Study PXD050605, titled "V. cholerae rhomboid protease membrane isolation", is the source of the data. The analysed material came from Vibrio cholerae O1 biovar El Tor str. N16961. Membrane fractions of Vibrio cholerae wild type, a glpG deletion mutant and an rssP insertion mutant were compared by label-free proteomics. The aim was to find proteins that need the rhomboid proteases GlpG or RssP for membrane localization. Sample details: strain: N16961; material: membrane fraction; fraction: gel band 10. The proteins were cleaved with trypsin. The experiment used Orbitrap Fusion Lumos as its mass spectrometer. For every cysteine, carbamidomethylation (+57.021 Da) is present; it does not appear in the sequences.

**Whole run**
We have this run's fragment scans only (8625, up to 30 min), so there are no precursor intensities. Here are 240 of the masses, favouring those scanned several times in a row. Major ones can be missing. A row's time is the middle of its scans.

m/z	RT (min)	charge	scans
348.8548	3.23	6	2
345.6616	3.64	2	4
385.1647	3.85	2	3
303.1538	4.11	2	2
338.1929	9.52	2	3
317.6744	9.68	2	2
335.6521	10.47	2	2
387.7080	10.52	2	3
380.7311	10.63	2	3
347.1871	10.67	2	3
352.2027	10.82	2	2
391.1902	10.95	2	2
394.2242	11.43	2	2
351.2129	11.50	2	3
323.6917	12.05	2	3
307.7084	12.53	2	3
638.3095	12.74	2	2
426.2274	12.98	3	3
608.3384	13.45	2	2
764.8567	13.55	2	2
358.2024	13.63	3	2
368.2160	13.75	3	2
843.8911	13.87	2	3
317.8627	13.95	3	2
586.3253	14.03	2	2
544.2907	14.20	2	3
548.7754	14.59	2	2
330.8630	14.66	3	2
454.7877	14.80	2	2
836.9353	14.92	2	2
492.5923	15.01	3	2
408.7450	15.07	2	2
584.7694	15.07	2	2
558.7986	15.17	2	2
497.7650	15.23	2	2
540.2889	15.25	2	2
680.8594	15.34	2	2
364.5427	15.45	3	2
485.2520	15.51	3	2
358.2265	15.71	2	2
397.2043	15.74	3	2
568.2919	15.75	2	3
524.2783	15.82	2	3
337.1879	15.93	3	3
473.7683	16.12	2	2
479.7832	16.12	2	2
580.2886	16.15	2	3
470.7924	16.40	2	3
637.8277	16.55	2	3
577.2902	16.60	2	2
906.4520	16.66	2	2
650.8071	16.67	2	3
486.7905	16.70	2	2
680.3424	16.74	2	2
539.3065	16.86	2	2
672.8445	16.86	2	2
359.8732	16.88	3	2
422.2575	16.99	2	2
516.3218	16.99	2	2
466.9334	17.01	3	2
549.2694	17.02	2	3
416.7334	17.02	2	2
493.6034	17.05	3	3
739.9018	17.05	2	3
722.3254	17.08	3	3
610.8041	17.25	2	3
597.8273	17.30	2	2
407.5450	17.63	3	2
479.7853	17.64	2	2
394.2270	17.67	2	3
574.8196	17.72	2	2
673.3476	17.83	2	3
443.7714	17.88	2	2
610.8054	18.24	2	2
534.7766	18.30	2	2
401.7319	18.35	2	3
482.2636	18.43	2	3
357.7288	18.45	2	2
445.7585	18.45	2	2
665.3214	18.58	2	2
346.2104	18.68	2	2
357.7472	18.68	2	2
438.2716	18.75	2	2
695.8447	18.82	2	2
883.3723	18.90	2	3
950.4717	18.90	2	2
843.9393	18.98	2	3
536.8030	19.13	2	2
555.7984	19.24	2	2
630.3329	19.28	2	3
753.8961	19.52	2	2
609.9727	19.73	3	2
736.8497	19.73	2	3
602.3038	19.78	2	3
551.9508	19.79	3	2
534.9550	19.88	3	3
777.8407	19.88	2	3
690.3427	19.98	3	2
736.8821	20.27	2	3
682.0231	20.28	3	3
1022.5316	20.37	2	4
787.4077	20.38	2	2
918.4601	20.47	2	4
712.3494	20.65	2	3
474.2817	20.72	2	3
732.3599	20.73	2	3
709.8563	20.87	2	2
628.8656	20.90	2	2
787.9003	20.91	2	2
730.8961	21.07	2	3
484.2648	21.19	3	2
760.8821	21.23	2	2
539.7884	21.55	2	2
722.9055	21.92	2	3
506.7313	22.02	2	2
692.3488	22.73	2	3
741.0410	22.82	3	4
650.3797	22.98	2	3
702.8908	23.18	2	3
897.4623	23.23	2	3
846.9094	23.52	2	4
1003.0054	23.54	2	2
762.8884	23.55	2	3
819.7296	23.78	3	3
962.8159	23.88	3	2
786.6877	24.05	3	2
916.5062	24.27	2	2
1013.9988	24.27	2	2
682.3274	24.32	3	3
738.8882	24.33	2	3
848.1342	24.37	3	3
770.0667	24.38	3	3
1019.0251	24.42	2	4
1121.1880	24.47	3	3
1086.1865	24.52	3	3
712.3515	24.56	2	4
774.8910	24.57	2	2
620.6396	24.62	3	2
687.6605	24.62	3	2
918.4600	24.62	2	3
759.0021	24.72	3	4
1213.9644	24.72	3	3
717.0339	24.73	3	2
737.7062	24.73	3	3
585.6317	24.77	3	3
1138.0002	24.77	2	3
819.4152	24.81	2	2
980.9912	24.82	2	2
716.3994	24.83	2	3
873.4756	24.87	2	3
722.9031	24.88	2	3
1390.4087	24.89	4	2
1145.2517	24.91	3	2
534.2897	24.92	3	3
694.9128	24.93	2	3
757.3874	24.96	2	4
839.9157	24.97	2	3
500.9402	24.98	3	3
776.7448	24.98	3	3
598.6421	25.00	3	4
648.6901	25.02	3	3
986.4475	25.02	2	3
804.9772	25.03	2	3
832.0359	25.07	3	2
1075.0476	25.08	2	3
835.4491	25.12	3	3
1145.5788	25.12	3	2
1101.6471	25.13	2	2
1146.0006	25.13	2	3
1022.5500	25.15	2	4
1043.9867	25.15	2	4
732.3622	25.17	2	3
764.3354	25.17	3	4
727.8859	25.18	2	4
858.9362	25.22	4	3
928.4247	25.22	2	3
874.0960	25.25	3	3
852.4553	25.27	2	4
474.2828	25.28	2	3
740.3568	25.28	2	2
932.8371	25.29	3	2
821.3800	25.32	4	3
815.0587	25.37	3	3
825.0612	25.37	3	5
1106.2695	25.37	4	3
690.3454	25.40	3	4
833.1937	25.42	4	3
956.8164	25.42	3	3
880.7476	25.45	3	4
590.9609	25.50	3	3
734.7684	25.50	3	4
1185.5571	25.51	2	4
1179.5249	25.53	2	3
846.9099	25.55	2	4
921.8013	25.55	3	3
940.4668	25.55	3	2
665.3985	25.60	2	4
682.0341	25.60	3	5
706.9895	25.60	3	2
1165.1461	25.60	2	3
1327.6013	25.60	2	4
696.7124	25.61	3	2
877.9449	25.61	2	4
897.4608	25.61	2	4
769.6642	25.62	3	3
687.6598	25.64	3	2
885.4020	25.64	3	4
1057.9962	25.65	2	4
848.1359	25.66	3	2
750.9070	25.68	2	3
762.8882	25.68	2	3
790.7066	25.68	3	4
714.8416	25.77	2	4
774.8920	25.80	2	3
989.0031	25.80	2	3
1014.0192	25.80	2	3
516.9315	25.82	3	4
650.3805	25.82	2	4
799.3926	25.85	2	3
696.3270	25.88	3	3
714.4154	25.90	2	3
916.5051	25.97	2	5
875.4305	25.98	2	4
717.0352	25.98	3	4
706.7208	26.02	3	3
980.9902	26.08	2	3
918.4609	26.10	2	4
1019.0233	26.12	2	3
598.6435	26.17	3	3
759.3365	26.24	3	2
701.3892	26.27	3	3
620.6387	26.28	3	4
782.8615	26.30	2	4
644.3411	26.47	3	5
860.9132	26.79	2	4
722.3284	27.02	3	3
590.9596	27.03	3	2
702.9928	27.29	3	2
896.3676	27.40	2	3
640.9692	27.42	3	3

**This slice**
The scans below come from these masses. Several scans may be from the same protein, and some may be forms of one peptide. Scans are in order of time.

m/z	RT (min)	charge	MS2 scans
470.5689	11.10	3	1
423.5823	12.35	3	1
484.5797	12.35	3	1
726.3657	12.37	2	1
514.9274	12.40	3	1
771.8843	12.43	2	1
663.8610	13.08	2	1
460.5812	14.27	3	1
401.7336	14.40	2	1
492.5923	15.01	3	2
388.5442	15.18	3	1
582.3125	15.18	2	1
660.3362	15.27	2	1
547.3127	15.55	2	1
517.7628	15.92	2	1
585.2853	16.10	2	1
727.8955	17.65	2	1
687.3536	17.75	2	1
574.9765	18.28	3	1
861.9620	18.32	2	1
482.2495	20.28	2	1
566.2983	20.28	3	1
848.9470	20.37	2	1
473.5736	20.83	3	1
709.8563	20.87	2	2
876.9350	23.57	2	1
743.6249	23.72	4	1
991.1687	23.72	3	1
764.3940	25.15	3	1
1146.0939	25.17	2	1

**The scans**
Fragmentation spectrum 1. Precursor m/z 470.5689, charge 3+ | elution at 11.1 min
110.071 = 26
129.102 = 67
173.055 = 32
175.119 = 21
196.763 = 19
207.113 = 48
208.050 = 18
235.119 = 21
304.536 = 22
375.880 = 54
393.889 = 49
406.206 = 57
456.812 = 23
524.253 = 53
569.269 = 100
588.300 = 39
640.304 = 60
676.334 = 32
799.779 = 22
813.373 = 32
Peptide: SFKPHHDEEKR - 0.99
Source protein: Glycerol kinase (glpK, Q9KLJ9)
What each peak is: 110.07 [H immonium]; 175.12 [y1]; 207.11 [a2]; 524.25 [y8(2+)]; 588.30 [y9(2+)]

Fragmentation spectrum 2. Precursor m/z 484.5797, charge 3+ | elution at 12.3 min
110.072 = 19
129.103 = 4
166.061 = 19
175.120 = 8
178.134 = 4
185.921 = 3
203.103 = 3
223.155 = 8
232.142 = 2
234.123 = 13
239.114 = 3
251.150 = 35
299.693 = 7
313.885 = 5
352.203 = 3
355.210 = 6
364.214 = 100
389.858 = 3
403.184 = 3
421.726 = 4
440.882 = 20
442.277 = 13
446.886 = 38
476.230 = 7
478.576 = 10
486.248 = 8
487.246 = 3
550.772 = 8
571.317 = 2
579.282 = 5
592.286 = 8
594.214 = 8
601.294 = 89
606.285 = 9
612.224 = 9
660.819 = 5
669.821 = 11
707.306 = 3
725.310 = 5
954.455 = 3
Peptide: IHTEEDERPIGR - 0.99
Source protein: DNA-directed RNA polymerase subunit alpha (rpoA, Q9KP08)
What each peak is: 110.07 [H immonium]; 175.12 [y1]; 223.16 [a2]; 232.14 [y2]; 239.11 [int. HT]; 251.15 [b2]; 299.69 [y5(2+)]; 352.20 [b3]; 355.21 [y6-18(2+)]; 364.21 [y6(2+)]; 421.73 [y7(2+)]; 442.28 [y4]; 446.89 [y11(3+)]; 478.58 [precursor-18(3+)]; 486.25 [y8(2+)]; 550.77 [y9(2+)]; 592.29 [y10-18(2+)]; 601.29 [y10(2+)]; 660.82 [y11-18(2+)]; 669.82 [y11(2+)]; 707.31 [b6-18]; 725.31 [b6]; 954.46 [y8-17]

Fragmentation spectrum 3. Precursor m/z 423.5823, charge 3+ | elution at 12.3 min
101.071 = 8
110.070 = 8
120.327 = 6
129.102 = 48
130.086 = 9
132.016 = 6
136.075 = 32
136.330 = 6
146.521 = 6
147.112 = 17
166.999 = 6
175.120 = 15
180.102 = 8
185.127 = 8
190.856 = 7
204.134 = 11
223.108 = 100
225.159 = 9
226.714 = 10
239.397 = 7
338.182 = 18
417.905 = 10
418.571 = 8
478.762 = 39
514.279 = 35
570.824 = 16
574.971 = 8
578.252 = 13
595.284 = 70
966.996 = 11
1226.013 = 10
Peptide: KLAPQREEIGK - 0.99
Source protein: Ribosome biogenesis GTPase A (VC_A0528, Q9KM60)
What each peak is: 101.07 [Q immonium]; 129.10 [y1-18]; 130.09 [y1-17]; 147.11 [y1]; 204.13 [y2]; 225.16 [b2-17]; 417.91 [precursor-17(3+)]; 478.76 [y8(2+)]; 514.28 [y9(2+)]; 570.82 [y10(2+)]

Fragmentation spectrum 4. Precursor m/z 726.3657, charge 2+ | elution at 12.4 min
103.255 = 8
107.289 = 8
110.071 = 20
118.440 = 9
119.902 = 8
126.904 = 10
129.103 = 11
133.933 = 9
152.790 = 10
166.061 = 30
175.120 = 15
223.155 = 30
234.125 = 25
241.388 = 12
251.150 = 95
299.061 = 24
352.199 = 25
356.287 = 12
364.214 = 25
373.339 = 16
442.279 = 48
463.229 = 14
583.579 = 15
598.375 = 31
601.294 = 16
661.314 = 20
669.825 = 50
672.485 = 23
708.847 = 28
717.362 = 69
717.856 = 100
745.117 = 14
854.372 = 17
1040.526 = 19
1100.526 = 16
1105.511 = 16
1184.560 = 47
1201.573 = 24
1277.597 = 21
The same neutral mass as scan 2, at another charge and at about the same time. Shared peaks include that scan's b2, b3, y1, y4, y6(2+), y10(2+) and y11(2+).
Peptide: IHTEEDERPIGR - 0.99
Source protein: DNA-directed RNA polymerase subunit alpha (rpoA, Q9KP08)
What each peak is: 110.07 [H immonium]; 175.12 [y1]; 223.16 [a2]; 251.15 [b2]; 352.20 [b3]; 364.21 [y6(2+)]; 442.28 [y4]; 463.23 [b4-18]; 598.38 [y5]; 601.29 [y10(2+)]; 661.31 [y11-17(2+)]; 669.83 [y11(2+)]; 717.36 [precursor-18(2+)]; 717.86 [precursor-17(2+)]; 1100.53 [y9]; 1184.56 [y10-17]; 1201.57 [y10]; 1277.60 [b11]

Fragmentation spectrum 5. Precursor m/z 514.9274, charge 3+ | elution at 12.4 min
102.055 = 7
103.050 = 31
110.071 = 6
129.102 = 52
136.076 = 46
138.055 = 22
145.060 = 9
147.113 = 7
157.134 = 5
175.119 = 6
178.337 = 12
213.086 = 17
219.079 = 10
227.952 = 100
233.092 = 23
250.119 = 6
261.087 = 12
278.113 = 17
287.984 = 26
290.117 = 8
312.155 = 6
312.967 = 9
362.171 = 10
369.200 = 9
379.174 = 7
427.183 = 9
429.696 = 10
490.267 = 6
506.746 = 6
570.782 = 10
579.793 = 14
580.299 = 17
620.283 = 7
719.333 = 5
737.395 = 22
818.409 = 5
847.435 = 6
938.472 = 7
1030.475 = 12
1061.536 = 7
Peptide: AM[Oxidation]AITTSNPQEVHK - 0.90
Source protein: Ribosome biogenesis GTPase A (VC_A0528, Q9KM60)
What each peak is: 102.06 [E immonium]; 110.07 [H immonium]; 129.10 [y1-18]; 147.11 [y1]; 219.08 [b2]; 290.12 [b3]; 369.20 [y6(2+)]; 570.78 [y10(2+)]; 737.40 [y6]; 938.47 [y8]

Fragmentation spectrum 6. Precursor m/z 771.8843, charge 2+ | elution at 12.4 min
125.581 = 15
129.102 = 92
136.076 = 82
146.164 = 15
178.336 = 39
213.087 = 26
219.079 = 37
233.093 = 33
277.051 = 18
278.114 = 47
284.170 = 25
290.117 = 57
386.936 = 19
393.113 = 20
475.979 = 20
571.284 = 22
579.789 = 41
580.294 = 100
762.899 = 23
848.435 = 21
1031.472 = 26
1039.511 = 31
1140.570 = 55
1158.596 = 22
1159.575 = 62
Peptide: AM[Oxidation]AITTSNPQEVHK - 0.90
Source protein: Ribosome biogenesis GTPase A (VC_A0528, Q9KM60)
What each peak is: 129.10 [y1-18]; 219.08 [b2]; 284.17 [y2]; 290.12 [b3]; 1031.47 [b10]; 1039.51 [y9]; 1140.57 [y10]

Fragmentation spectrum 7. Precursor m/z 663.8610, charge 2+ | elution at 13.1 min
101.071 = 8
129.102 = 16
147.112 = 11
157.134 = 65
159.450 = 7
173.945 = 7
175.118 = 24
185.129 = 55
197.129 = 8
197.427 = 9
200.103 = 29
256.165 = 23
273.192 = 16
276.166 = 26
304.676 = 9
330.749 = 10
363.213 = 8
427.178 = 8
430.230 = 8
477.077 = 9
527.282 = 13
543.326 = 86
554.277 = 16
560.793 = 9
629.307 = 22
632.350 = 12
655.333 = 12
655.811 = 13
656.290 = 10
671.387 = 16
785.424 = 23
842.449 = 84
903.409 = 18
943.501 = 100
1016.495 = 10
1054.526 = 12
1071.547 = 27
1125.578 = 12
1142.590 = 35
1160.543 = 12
Peptide: AIAQTGNQPAVTR - 0.99
Source protein: Ribosome biogenesis GTPase A (VC_A0528, Q9KM60)
What each peak is: 101.07 [Q immonium]; 157.13 [a2]; 175.12 [y1]; 185.13 [b2]; 200.10 [int. AQ]; 256.17 [b3]; 276.17 [y2]; 527.28 [y10-18(2+)]; 543.33 [y5]; 671.39 [y6]; 785.42 [y7]; 842.45 [y8]; 943.50 [y9]; 1054.53 [y10-17]; 1071.55 [y10]; 1125.58 [y11-17]; 1142.59 [y11]

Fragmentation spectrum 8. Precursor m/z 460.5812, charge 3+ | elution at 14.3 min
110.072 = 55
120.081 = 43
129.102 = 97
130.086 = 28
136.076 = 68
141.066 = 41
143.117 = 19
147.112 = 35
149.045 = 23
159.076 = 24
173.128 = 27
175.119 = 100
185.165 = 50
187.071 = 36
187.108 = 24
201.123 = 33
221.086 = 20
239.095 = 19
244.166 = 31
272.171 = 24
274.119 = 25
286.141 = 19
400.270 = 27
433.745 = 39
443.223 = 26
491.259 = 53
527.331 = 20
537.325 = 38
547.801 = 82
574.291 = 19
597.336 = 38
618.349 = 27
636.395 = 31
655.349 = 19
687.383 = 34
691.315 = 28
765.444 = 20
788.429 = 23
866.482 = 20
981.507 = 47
Peptide: ADVLDTEVHRPK - 0.99
Source protein: Glycerol kinase (glpK, Q9KLJ9)
What each peak is: 110.07 [H immonium]; 129.10 [y1-18]; 130.09 [y1-17]; 147.11 [y1]; 159.08 [a2]; 187.07 [b2]; 244.17 [y2]; 286.14 [b3]; 400.27 [y3]; 433.75 [y7(2+)]; 491.26 [y8(2+)]; 537.33 [y4]; 547.80 [y9(2+)]; 597.34 [y10(2+)]; 636.40 [y5]; 765.44 [y6]; 866.48 [y7]; 981.51 [y8]

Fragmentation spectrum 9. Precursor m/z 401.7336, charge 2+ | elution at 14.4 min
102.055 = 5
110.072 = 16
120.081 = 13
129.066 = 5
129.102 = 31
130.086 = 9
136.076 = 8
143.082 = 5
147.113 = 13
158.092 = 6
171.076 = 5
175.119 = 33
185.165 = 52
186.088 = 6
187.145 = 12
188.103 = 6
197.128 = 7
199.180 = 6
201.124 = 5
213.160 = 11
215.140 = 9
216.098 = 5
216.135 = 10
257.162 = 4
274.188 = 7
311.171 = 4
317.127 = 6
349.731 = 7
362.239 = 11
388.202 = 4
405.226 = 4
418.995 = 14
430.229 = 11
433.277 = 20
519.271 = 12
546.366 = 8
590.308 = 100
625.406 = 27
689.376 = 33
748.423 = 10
Peptide: IVANMVR - 0.99
Source protein: MinD-related protein (VC_2067, Q9KQD3)
What each peak is: 158.09 [y1-17]; 175.12 [y1]; 185.17 [a2]; 186.09 [int. AN]; 213.16 [b2]; 257.16 [y2-17]; 274.19 [y2]; 317.13 [int. ANM]; 388.20 [y3-17]; 405.23 [y3]; 519.27 [y4]; 590.31 [y5]; 689.38 [y6]

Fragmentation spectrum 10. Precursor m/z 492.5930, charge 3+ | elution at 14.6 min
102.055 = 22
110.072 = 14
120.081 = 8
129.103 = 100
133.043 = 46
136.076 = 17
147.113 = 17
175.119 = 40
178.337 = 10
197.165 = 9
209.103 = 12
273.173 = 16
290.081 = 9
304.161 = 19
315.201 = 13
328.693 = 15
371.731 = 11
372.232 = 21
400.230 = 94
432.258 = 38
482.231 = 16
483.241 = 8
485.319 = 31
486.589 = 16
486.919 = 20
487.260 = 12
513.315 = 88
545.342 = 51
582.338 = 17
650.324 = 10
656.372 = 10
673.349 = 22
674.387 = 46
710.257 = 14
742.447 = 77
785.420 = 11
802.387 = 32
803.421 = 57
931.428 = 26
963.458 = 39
Peptide: RTAAICEELKER - 0.99
Source protein: Glycerol kinase (glpK, Q9KLJ9)
What each peak is: 102.06 [E immonium]; 133.04 [C(cam) immonium]; 175.12 [y1]; 273.17 [y4(2+)]; 290.08 [int. CE]; 304.16 [y2]; 328.69 [y5-18(2+)]; 400.23 [b4]; 432.26 [y3]; 482.23 [y7(2+)]; 485.32 [a5]; 486.59 [precursor-18(3+)]; 486.92 [precursor-17(3+)]; 513.32 [b5]; 545.34 [y4]; 656.37 [y5-18]; 673.35 [b6]; 674.39 [y5]; 785.42 [y6-18]; 802.39 [b7]; 803.42 [y6]; 931.43 [b8]; 963.46 [y7]

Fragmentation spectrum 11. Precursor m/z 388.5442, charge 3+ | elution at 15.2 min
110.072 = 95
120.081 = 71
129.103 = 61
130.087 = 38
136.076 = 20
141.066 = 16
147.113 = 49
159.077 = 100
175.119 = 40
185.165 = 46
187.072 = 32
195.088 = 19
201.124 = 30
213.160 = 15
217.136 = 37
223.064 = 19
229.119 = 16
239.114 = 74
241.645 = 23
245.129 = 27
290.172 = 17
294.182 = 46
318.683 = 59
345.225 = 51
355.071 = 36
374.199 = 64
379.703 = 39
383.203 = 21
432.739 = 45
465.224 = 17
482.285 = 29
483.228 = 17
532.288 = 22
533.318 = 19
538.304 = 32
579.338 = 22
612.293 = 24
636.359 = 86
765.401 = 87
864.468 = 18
Peptide: DAIVEGPHGIR - 0.99
Source protein: MinD-related protein (VC_2067, Q9KQD3)
What each peak is: 110.07 [H immonium]; 159.08 [a2]; 175.12 [y1]; 185.17 [int. IV-28]; 187.07 [b2]; 195.09 [int. HG]; 201.12 [int. VE-28]; 213.16 [int. IV]; 229.12 [int. VE]; 241.65 [y4(2+)]; 290.17 [y5(2+)]; 318.68 [y6(2+)]; 345.23 [y3]; 374.20 [y7-18(2+)]; 383.20 [y7(2+)]; 432.74 [y8(2+)]; 482.29 [y4]; 579.34 [y5]; 636.36 [y6]; 765.40 [y7]; 864.47 [y8]

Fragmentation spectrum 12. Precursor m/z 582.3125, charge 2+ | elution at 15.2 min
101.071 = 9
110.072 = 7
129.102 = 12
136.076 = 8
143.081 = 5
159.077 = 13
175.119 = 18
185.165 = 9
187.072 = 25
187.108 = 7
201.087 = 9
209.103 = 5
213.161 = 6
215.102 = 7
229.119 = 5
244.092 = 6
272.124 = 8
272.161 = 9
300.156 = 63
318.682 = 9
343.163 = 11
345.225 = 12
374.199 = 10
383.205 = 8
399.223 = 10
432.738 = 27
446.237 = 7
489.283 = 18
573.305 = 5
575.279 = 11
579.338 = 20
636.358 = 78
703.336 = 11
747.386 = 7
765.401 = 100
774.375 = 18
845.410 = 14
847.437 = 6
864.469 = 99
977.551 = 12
The same neutral mass as scan 11, at another charge and at about the same time. Shared peaks include scan 11's y3, y5, y6, y6(2+), y7, y7(2+), y8 and y8(2+).
Peptide: DAIVEGPHGIR - 0.99
Source protein: MinD-related protein (VC_2067, Q9KQD3)
What each peak is: 110.07 [H immonium]; 159.08 [a2]; 175.12 [y1]; 185.17 [int. IV-28]; 187.07 [b2]; 213.16 [int. IV]; 229.12 [int. VE]; 272.16 [a3]; 300.16 [b3]; 318.68 [y6(2+)]; 345.23 [y3]; 374.20 [y7-18(2+)]; 383.21 [y7(2+)]; 399.22 [b4]; 432.74 [y8(2+)]; 489.28 [y9(2+)]; 573.31 [precursor-18(2+)]; 579.34 [y5]; 636.36 [y6]; 747.39 [y7-18]; 765.40 [y7]; 847.44 [y8-17]; 864.47 [y8]; 977.55 [y9]

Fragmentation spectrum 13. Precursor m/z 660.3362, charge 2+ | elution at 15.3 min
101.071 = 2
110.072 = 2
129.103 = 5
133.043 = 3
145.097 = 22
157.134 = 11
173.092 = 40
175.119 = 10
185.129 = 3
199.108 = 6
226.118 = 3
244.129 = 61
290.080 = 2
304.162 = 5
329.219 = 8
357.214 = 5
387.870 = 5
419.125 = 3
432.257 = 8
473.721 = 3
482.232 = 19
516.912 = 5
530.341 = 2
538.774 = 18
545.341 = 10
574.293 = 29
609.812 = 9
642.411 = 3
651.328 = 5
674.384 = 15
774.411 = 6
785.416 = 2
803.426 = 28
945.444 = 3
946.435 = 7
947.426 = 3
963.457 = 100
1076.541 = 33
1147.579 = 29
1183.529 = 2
Relative to scan 10, the neutral mass is about 156.10 Da lighter. Recurring here: scan 10's y1, y2, y3, y4, y5, y6, y7 and y7(2+). Shifted by that mass: that scan's b4 to 244.13 (b3 here), b5 to 357.21 (b4 here).
Peptide: TAAICEELKER - 0.99
Source protein: Glycerol kinase (glpK, Q9KLJ9)
What each peak is: 133.04 [C(cam) immonium]; 145.10 [a2]; 157.13 [int. AI-28]; 173.09 [b2]; 175.12 [y1]; 185.13 [int. AI]; 226.12 [b3-18]; 244.13 [b3]; 290.08 [int. CE]; 304.16 [y2]; 329.22 [a4]; 357.21 [b4]; 419.13 [int. CEE]; 432.26 [y3]; 473.72 [y7-17(2+)]; 482.23 [y7(2+)]; 538.77 [y8(2+)]; 545.34 [y4]; 574.29 [y9(2+)]; 609.81 [y10(2+)]; 651.33 [precursor-18(2+)]; 674.38 [y5]; 785.42 [y6-18]; 803.43 [y6]; 945.44 [y7-18]; 946.44 [y7-17]; 963.46 [y7]; 1076.54 [y8]; 1147.58 [y9]

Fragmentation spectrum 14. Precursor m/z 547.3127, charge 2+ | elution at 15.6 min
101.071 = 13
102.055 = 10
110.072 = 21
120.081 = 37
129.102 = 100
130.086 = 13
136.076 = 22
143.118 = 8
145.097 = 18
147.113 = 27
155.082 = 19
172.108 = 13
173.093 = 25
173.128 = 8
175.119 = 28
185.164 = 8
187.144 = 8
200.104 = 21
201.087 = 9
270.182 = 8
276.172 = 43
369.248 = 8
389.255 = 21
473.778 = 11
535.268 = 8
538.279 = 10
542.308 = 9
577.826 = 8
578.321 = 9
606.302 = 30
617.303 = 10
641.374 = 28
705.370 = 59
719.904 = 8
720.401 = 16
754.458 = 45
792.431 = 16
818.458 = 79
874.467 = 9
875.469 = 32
Peptide: FKIVANM[Oxidation]VR - 0.99
Source protein: MinD-related protein (VC_2067, Q9KQD3)
What each peak is: 120.08 [F immonium]; 175.12 [y1]; 276.17 [b2]; 389.26 [b3]; 473.78 [y8(2+)]; 535.27 [y4]; 542.31 [y5-64]; 606.30 [y5]; 641.37 [y6-64]; 705.37 [y6]; 754.46 [y7-64]; 818.46 [y7]

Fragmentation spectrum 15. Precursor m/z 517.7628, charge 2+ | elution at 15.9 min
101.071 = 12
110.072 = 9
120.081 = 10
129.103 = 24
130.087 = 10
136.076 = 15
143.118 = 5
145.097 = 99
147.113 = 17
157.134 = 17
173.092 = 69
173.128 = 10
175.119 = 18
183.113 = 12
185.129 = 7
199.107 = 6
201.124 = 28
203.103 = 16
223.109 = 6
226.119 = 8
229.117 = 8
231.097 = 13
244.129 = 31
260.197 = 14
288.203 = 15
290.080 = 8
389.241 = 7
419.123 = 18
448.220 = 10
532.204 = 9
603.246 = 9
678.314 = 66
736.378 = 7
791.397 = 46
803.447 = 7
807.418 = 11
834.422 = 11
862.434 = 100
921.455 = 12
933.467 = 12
Against scan 13, this peptide measures about 285.15 Da lighter. Shared peaks include scan 13's b2 and b3. Moved by the same mass: scan 13's y3 to 147.11 (y1 here), y4 to 260.20 (y2 here), y5 to 389.24 (y3 here), y7 to 678.31 (y5 here), y8 to 791.40 (y6 here).
Peptide: TAAICEELK - 0.99
Source protein: Glycerol kinase (glpK, Q9KLJ9)
What each peak is: 129.10 [y1-18]; 130.09 [y1-17]; 145.10 [a2]; 147.11 [y1]; 157.13 [int. AI-28]; 173.09 [b2]; 185.13 [int. AI]; 226.12 [b3-18]; 244.13 [b3]; 260.20 [y2]; 290.08 [int. CE]; 389.24 [y3]; 419.12 [int. CEE]; 532.20 [int. ICEE]; 678.31 [y5]; 791.40 [y6]; 862.43 [y7]; 933.47 [y8]

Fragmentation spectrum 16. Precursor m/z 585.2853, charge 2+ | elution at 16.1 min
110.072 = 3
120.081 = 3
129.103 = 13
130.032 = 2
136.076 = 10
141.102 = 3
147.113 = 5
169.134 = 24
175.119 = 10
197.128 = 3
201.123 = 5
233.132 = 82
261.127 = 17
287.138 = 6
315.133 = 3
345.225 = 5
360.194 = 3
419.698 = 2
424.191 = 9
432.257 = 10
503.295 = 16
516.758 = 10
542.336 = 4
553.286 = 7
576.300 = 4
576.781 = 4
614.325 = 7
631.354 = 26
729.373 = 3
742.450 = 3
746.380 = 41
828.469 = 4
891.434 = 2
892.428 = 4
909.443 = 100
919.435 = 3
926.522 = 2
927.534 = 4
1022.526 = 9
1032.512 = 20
Peptide: M[Oxidation]IYDQASGLR - 0.99
Source protein: MinD-related protein (VC_2067, Q9KQD3)
What each peak is: 136.08 [Y immonium]; 175.12 [y1]; 197.13 [b2-64]; 233.13 [a2]; 261.13 [b2]; 287.14 [int. QAS]; 315.13 [int. DQA]; 345.23 [y3]; 360.19 [b3-64]; 424.19 [b3]; 432.26 [y4]; 503.30 [y5]; 553.29 [precursor-64(2+)]; 614.33 [y6-17]; 631.35 [y6]; 746.38 [y7]; 891.43 [y8-18]; 909.44 [y8]; 1022.53 [y9]

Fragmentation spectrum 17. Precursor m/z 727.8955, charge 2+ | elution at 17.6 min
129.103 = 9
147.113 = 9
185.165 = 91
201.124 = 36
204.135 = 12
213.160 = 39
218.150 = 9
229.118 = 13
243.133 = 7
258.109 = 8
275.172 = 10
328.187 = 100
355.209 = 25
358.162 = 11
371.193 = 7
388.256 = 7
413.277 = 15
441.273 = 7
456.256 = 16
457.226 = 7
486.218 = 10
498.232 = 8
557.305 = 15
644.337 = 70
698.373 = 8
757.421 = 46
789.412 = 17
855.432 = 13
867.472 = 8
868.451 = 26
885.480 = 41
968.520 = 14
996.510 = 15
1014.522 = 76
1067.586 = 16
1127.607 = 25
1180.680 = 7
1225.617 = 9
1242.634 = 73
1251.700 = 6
Peptide: LVDIEQISTTHAK - 0.99
Source protein: DNA-directed RNA polymerase subunit alpha (rpoA, Q9KP08)
What each peak is: 129.10 [y1-18]; 147.11 [y1]; 185.17 [a2]; 201.12 [y2-17]; 213.16 [b2]; 218.15 [y2]; 229.12 [int. DI]; 243.13 [int. IE]; 258.11 [int. EQ]; 328.19 [b3]; 355.21 [y3]; 358.16 [int. DIE]; 371.19 [int. IEQ]; 413.28 [a4]; 441.27 [b4]; 456.26 [y4]; 457.23 [int. VDIE]; 486.22 [int. DIEQ]; 557.31 [y5]; 644.34 [y6]; 698.37 [b6]; 757.42 [y7]; 867.47 [y8-18]; 868.45 [y8-17]; 885.48 [y8]; 996.51 [y9-18]; 1014.52 [y9]; 1127.61 [y10]; 1225.62 [y11-17]; 1242.63 [y11]
Likely interfering peptide: IRQNDEVIVLAGK, 2+, precursor 727.92. Ions: 204.14 [y2]; 275.17 [y3]; 388.26 [y4]; 855.43 [b7]; 968.52 [b8]; 1067.59 [b9]; 1251.70 [b11]

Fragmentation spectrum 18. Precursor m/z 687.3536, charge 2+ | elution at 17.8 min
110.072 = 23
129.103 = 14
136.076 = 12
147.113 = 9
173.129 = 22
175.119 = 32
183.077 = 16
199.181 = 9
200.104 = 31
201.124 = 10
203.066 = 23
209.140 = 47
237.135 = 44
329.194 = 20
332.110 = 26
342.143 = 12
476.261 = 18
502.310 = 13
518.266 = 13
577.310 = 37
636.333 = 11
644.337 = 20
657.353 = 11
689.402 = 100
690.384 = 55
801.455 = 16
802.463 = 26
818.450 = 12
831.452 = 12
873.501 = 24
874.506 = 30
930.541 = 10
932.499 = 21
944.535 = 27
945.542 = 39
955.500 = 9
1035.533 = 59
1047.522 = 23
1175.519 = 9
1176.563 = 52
Peptide: SDEVAAIGITNQR - 0.90
Source protein: Glycerol kinase (glpK, Q9KLJ9)
What each peak is: 175.12 [y1]; 203.07 [b2]; 332.11 [b3]; 518.27 [y4]; 577.31 [y11-18(2+)]; 801.46 [y7]

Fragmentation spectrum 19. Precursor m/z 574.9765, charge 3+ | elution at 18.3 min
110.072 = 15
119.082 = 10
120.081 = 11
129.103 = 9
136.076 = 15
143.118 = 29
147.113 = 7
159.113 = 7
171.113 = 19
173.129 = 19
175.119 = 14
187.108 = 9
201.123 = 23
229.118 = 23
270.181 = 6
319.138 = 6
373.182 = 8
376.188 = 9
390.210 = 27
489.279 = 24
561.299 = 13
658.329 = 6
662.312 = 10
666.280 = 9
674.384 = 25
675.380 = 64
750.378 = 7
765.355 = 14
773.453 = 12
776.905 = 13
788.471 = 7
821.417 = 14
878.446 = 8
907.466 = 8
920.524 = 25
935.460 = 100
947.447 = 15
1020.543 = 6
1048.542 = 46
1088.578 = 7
Peptide: AVVLDHDANIVSVSQR - 0.99
Source protein: Glycerol kinase (glpK, Q9KLJ9)
What each peak is: 110.07 [H immonium]; 143.12 [a2]; 159.11 [int. VS-28]; 171.11 [b2]; 175.12 [y1]; 187.11 [int. VS]; 270.18 [b3]; 373.18 [y3-17]; 390.21 [y3]; 489.28 [y4]; 675.38 [y6]; 750.38 [b7]; 776.91 [y14(2+)]; 788.47 [y7]; 821.42 [b8]; 907.47 [a9]; 935.46 [b9]; 1020.54 [a10]; 1048.54 [b10]; 1088.58 [y10]
Likely interfering peptide: VEFVITQGQK, 2+, precursor 574.82. Ions: 147.11 [y1]; 229.12 [b2]; 376.19 [b3]; 561.30 [y5]; 674.38 [y6]; 773.45 [y7]; 920.52 [y8]

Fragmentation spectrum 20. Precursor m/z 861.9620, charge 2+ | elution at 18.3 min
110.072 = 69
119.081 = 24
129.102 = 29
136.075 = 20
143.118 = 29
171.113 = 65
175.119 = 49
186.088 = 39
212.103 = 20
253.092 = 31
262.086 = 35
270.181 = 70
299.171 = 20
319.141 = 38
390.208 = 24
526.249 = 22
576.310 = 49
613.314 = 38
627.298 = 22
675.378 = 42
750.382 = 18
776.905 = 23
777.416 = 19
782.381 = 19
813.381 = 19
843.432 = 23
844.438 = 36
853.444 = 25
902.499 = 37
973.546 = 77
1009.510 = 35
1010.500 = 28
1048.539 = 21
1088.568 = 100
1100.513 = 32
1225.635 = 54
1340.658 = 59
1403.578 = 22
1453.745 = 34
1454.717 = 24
Same neutral mass as scan 19, in a different charge state and at about the same time. Shared peaks include that scan's b3, b7, b10, y1, y3, y6, y10 and y14(2+).
Peptide: AVVLDHDANIVSVSQR - 0.99
Source protein: Glycerol kinase (glpK, Q9KLJ9)
What each peak is: 110.07 [H immonium]; 143.12 [a2]; 171.11 [b2]; 175.12 [y1]; 186.09 [int. AN]; 253.09 [int. DH]; 270.18 [b3]; 299.17 [int. ANI]; 390.21 [y3]; 576.31 [y5]; 613.31 [y11(2+)]; 675.38 [y6]; 750.38 [b7]; 776.91 [y14(2+)]; 853.44 [precursor-17(2+)]; 902.50 [y8]; 973.55 [y9]; 1048.54 [b10]; 1088.57 [y10]; 1225.64 [y11]; 1340.66 [y12]; 1453.75 [y13]

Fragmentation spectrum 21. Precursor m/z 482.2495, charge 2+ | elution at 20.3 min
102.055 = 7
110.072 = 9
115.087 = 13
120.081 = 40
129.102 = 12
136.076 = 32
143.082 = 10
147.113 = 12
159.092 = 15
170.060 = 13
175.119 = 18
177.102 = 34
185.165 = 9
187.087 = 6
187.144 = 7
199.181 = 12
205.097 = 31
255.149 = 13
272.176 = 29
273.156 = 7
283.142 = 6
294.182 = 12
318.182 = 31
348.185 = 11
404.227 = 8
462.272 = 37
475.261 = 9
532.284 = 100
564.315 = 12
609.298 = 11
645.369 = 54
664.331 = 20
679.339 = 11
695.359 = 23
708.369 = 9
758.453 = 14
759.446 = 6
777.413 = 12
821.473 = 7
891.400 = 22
Peptide: WISDPAFK - 0.99
Source protein: Acyl-coenzyme A dehydrogenase (VC_1740, Q9KRA2)
What each peak is: 120.08 [F immonium]; 129.10 [y1-18]; 147.11 [y1]; 159.09 [W immonium]; 272.18 [a2]; 294.18 [y2]; 462.27 [y4]; 664.33 [y6]; 777.41 [y7]
Likely interfering peptide: GFLLGATAGR, 2+, precursor 481.77. Ions: 175.12 [y1]; 205.10 [b2]; 318.18 [b3]; 404.23 [y4]; 475.26 [y5]; 532.28 [y6]; 645.37 [y7]; 758.45 [y8]

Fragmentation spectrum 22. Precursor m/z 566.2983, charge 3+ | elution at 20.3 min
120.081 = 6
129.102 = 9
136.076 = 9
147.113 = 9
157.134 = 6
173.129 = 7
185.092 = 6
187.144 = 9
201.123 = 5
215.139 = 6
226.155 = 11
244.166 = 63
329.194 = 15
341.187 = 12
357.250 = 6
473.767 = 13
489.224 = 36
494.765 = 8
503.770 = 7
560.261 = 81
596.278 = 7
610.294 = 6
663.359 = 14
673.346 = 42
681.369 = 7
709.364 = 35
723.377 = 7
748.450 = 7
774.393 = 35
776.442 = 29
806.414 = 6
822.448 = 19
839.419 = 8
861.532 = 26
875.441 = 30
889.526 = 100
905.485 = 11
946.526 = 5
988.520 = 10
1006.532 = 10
Peptide: VTSHNGLLTTLACGPR - 0.99
Source protein: Glycerol kinase (glpK, Q9KLJ9)
What each peak is: 173.13 [a2]; 187.14 [int. LT-28]; 201.12 [b2]; 215.14 [int. LT]; 329.19 [y3]; 489.22 [y4]; 494.77 [y9(2+)]; 503.77 [b10-18(2+)]; 560.26 [y5]; 596.28 [b6]; 673.35 [y6]; 681.37 [a7]; 709.36 [b7]; 774.39 [y7]; 822.45 [b8]; 875.44 [y8]; 905.49 [b9-18]; 988.52 [y9]; 1006.53 [b10-18]

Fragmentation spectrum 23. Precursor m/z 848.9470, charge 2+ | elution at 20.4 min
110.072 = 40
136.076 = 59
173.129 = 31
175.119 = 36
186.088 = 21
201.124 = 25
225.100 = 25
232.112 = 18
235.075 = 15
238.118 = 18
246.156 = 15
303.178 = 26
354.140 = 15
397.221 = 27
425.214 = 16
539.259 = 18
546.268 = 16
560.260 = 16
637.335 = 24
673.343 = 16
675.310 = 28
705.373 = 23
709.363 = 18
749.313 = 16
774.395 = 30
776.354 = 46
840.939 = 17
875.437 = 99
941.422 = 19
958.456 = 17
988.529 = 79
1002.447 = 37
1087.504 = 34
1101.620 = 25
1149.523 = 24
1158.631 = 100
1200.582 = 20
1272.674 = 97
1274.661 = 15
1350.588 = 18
Same neutral mass as scan 22, in a different charge state and at about the same time. The peaks in common include that scan's b2, b7, y5, y6, y7, y8 and y9.
Peptide: VTSHNGLLTTLACGPR - 0.99
Source protein: Glycerol kinase (glpK, Q9KLJ9)
What each peak is: 110.07 [H immonium]; 173.13 [a2]; 175.12 [y1]; 201.12 [b2]; 225.10 [int. SH]; 397.22 [a4]; 425.21 [b4]; 539.26 [b5]; 560.26 [y5]; 673.34 [y6]; 705.37 [y13(2+)]; 709.36 [b7]; 774.40 [y7]; 875.44 [y8]; 988.53 [y9]; 1101.62 [y10]; 1158.63 [y11]; 1272.67 [y12]

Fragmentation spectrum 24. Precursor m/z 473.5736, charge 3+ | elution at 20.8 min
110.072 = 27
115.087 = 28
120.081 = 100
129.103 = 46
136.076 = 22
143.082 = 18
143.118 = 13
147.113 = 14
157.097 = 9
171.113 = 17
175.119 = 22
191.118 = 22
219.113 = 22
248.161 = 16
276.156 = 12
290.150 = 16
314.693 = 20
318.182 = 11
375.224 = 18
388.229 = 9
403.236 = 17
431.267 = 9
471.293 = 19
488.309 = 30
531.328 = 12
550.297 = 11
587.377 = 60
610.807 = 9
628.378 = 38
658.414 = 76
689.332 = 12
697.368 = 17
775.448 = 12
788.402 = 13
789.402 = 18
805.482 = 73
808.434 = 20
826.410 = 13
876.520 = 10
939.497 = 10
Peptide: TPSGHLEFFVER - 0.99
Source protein: MinD-related protein (VC_2067, Q9KQD3)
What each peak is: 110.07 [H immonium]; 120.08 [F immonium]; 171.11 [a2]; 175.12 [y1]; 550.30 [y4]; 610.81 [y10(2+)]; 697.37 [y5]; 826.41 [y6]; 939.50 [y7]
Likely interfering peptide: AAFAVLVEK, 2+, precursor 474.28. Ions: 143.08 [b2]; 147.11 [y1]; 276.16 [y2]; 290.15 [b3]; 375.22 [y3]; 488.31 [y4]; 587.38 [y5]; 658.41 [y6]; 805.48 [y7]; 876.52 [y8]

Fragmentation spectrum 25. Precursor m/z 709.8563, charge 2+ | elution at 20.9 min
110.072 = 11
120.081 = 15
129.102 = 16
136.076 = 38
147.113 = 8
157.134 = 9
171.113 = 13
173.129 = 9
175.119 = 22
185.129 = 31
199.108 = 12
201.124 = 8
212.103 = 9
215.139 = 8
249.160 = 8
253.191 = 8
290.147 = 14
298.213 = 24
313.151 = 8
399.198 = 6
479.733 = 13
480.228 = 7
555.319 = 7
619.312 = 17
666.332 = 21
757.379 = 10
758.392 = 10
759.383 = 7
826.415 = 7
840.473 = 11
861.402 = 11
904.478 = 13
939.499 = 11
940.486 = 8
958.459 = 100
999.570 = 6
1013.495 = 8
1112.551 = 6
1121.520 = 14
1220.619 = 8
The same neutral mass as scan 24, at another charge and at about the same time. Shared peaks include that scan's y1, y6 and y7.
Peptide: TPSGHLEFFVER - 0.90
Source protein: MinD-related protein (VC_2067, Q9KQD3)
What each peak is: 110.07 [H immonium]; 120.08 [F immonium]; 171.11 [a2]; 175.12 [y1]; 199.11 [b2]; 480.23 [b5]; 826.42 [y6]; 939.50 [y7]; 1220.62 [y10]

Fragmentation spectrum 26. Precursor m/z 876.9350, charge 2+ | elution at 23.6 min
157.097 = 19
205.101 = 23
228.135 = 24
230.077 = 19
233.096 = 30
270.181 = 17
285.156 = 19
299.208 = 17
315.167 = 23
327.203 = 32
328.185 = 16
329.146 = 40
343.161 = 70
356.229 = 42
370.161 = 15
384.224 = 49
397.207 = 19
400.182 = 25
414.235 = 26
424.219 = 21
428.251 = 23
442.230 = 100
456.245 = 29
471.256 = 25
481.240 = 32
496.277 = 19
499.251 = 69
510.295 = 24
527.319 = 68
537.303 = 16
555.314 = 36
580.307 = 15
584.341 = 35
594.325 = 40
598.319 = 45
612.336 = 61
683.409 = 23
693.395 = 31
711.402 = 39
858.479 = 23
Peptide: TMLFNINTLQWDEK - 0.60
Source protein: Glycerol kinase (glpK, Q9KLJ9), if the peptide is right
What each peak is: 205.10 [a2]; 233.10 [b2]

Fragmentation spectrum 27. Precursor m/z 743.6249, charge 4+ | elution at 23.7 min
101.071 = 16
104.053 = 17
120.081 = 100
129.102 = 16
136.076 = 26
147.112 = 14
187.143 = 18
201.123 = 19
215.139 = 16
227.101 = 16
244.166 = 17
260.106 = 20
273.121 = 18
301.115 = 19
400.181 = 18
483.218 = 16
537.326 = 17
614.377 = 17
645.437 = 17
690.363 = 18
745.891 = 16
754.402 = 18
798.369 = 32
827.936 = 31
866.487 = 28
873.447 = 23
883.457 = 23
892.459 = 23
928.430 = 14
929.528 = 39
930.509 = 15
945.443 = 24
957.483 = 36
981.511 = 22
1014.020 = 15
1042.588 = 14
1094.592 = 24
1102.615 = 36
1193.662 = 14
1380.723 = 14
Relative to scan 8, the neutral mass is about 1591.75 Da heavier. Recurring here: scan 8's y1, y2, y4, y7 and y8.
Peptide: VDGGAVANNFLMQFQADVLDTEVHRPK - 0.99
Source protein: Glycerol kinase (glpK, Q9KLJ9)
What each peak is: 101.07 [Q immonium]; 104.05 [M immonium]; 120.08 [F immonium]; 129.10 [y1-18]; 147.11 [y1]; 244.17 [y2]; 260.11 [int. MQ]; 301.12 [int. DGGA]; 400.18 [b5]; 537.33 [y4]; 690.36 [y12(2+)]; 745.89 [y13-17(2+)]; 754.40 [y13(2+)]; 798.37 [b9]; 827.94 [y14(2+)]; 866.49 [y7]; 883.46 [y15-17(2+)]; 928.43 [b10-17]; 945.44 [b10]; 957.48 [y16(2+)]; 981.51 [y8]; 1014.02 [y17(2+)]; 1094.59 [y9]; 1193.66 [y10]

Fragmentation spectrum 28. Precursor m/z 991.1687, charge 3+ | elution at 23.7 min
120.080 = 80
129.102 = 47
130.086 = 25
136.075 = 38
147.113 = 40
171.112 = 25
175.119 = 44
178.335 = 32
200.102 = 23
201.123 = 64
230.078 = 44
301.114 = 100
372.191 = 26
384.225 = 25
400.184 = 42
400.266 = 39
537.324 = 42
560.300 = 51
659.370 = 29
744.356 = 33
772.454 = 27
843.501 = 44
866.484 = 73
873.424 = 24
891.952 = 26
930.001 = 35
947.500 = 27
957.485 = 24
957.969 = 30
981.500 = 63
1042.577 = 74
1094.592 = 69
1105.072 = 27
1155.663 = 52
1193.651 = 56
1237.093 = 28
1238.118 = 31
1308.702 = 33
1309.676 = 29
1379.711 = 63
Same neutral mass as scan 27, at another charge and at about the same time. Shared peaks include scan 27's b5, y1, y4, y7, y8, y9, y10 and y16(2+).
Peptide: VDGGAVANNFLMQFQADVLDTEVHRPK - 0.90
Source protein: Glycerol kinase (glpK, Q9KLJ9)
What each peak is: 120.08 [F immonium]; 129.10 [y1-18]; 130.09 [y1-17]; 147.11 [y1]; 171.11 [int. AV]; 200.10 [int. QA]; 230.08 [int. DGG]; 301.11 [int. DGGA]; 400.18 [b5]; 400.27 [y3]; 537.32 [y4]; 866.48 [y7]; 891.95 [y15(2+)]; 957.49 [y16(2+)]; 981.50 [y8]; 1094.59 [y9]; 1193.65 [y10]; 1308.70 [y11]; 1379.71 [y12]

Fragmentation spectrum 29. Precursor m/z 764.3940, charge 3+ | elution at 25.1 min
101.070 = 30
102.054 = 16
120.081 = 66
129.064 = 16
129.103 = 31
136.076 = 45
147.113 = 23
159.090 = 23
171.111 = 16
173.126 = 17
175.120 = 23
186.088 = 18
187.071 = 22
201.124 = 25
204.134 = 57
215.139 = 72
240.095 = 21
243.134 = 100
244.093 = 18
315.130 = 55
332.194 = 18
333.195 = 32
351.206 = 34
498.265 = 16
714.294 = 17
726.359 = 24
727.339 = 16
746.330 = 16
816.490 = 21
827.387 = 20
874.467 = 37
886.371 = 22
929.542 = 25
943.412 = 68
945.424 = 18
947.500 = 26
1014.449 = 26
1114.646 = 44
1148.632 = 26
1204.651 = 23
Peptide: EQAEAGQLLFGTVDTWLVWK - 0.90
Source protein: Glycerol kinase (glpK, Q9KLJ9)
What each peak is: 101.07 [Q immonium]; 102.05 [a1]; 120.08 [F immonium]; 129.10 [y1-18]; 147.11 [y1]; 159.09 [W immonium]; 240.10 [b2-18]; 333.20 [y2]; 714.29 [b7]; 827.39 [b8]; 947.50 [y7]; 1204.65 [y10]
Likely interfering peptide: LEIGEQM[Oxidation]MASGNAGCNNFFGK, 3+, precursor 764.33. Ions: 204.13 [y2]; 243.13 [b2]; 351.21 [y3]; 726.36 [y6]; 943.41 [y8]; 1014.45 [y9]

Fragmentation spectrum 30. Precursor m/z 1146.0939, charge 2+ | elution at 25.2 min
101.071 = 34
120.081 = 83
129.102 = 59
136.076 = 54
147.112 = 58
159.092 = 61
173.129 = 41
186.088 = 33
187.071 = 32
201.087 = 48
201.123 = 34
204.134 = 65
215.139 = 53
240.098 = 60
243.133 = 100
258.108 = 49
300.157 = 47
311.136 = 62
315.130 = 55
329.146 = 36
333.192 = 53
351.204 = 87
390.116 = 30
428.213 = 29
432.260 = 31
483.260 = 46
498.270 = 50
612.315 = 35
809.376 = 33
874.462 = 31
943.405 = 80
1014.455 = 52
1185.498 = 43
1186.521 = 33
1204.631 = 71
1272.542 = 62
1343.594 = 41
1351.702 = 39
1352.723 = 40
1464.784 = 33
The same neutral mass as scan 29, in a different charge state and at about the same time. Shared peaks include scan 29's y1, y2 and y10.
Peptide: EQAEAGQLLFGTVDTWLVWK - 0.90
Source protein: Glycerol kinase (glpK, Q9KLJ9)
What each peak is: 101.07 [Q immonium]; 120.08 [F immonium]; 129.10 [y1-18]; 147.11 [y1]; 159.09 [W immonium]; 240.10 [b2-18]; 258.11 [b2]; 311.14 [b3-18]; 329.15 [b3]; 333.19 [y2]; 432.26 [y3]; 809.38 [b8-18]; 1204.63 [y10]; 1351.70 [y11]; 1464.78 [y12]
Likely interfering peptide: LEIGEQM[Oxidation]MASGNAGCNNFFGK, 2+, precursor 1146.00. Ions: 204.13 [y2]; 243.13 [b2]; 351.20 [y3]; 498.27 [y4]; 612.32 [y5]; 943.41 [y8]; 1272.54 [y12]

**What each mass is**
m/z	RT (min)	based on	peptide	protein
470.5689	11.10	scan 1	SFKPHHDEEKR	glpK
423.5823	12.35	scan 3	KLAPQREEIGK	Ribosome biogenesis GTPase A (Q9KM60)
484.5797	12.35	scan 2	IHTEEDERPIGR	rpoA
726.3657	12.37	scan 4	IHTEEDERPIGR	rpoA
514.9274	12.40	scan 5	AM[Oxidation]AITTSNPQEVHK	Ribosome biogenesis GTPase A (Q9KM60)
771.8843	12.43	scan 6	AM[Oxidation]AITTSNPQEVHK	Ribosome biogenesis GTPase A (Q9KM60)
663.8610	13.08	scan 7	AIAQTGNQPAVTR	Ribosome biogenesis GTPase A (Q9KM60)
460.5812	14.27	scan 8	ADVLDTEVHRPK	glpK
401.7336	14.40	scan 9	IVANMVR	MinD-related protein (Q9KQD3)
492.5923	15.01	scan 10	RTAAICEELKER	glpK
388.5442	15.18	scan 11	DAIVEGPHGIR	MinD-related protein (Q9KQD3)
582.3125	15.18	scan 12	DAIVEGPHGIR	MinD-related protein (Q9KQD3)
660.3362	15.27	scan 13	TAAICEELKER	glpK
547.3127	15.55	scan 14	FKIVANM[Oxidation]VR	MinD-related protein (Q9KQD3)
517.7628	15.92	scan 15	TAAICEELK	glpK
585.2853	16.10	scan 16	M[Oxidation]IYDQASGLR	MinD-related protein (Q9KQD3)
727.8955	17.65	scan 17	LVDIEQISTTHAK	rpoA
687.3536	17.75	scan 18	SDEVAAIGITNQR	glpK
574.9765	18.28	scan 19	AVVLDHDANIVSVSQR	glpK
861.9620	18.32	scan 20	AVVLDHDANIVSVSQR	glpK
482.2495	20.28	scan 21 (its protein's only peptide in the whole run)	WISDPAFK	Acyl-coenzyme A dehydrogenase (Q9KRA2) (rests on one peptide)
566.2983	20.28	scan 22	VTSHNGLLTTLACGPR	glpK
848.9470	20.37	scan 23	VTSHNGLLTTLACGPR	glpK
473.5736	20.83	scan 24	TPSGHLEFFVER	MinD-related protein (Q9KQD3)
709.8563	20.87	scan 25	TPSGHLEFFVER	MinD-related protein (Q9KQD3)
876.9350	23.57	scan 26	TMLFNINTLQWDEK (uncertain)	glpK, if the peptide is right
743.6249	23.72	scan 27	VDGGAVANNFLMQFQADVLDTEVHRPK	glpK
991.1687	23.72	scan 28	VDGGAVANNFLMQFQADVLDTEVHRPK	glpK
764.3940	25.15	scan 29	EQAEAGQLLFGTVDTWLVWK	glpK
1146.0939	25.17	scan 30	EQAEAGQLLFGTVDTWLVWK	glpK

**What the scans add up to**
- Scans 1, 8, 10, 13, 15, 18, 19, 20, 22, 23, 27, 28, 29 and 30: 10 peptides of Glycerol kinase (glpK, Q9KLJ9). These scans cover residues 19-34, 72-84, 108-119, 154-173, 281-296, 409-435 and 470-480 of its 505 residues. Scan 26 may belong here too.
- Scans 2, 4 and 17: 2 peptides of DNA-directed RNA polymerase subunit alpha (rpoA, Q9KP08). These scans cover residues 13-25 and 160-171 of its 330 residues.
- Scans 3, 5, 6 and 7: 3 peptides of Ribosome biogenesis GTPase A (VC_A0528, Q9KM60). These scans cover residues 86-99, 106-116 and 141-153 of its 314 residues.
- Scans 9, 11, 12, 14, 16, 24 and 25: 5 peptides of MinD-related protein (VC_2067, Q9KQD3). These scans cover residues 23-32, 108-118, 206-214 and 288-299 of its 313 residues.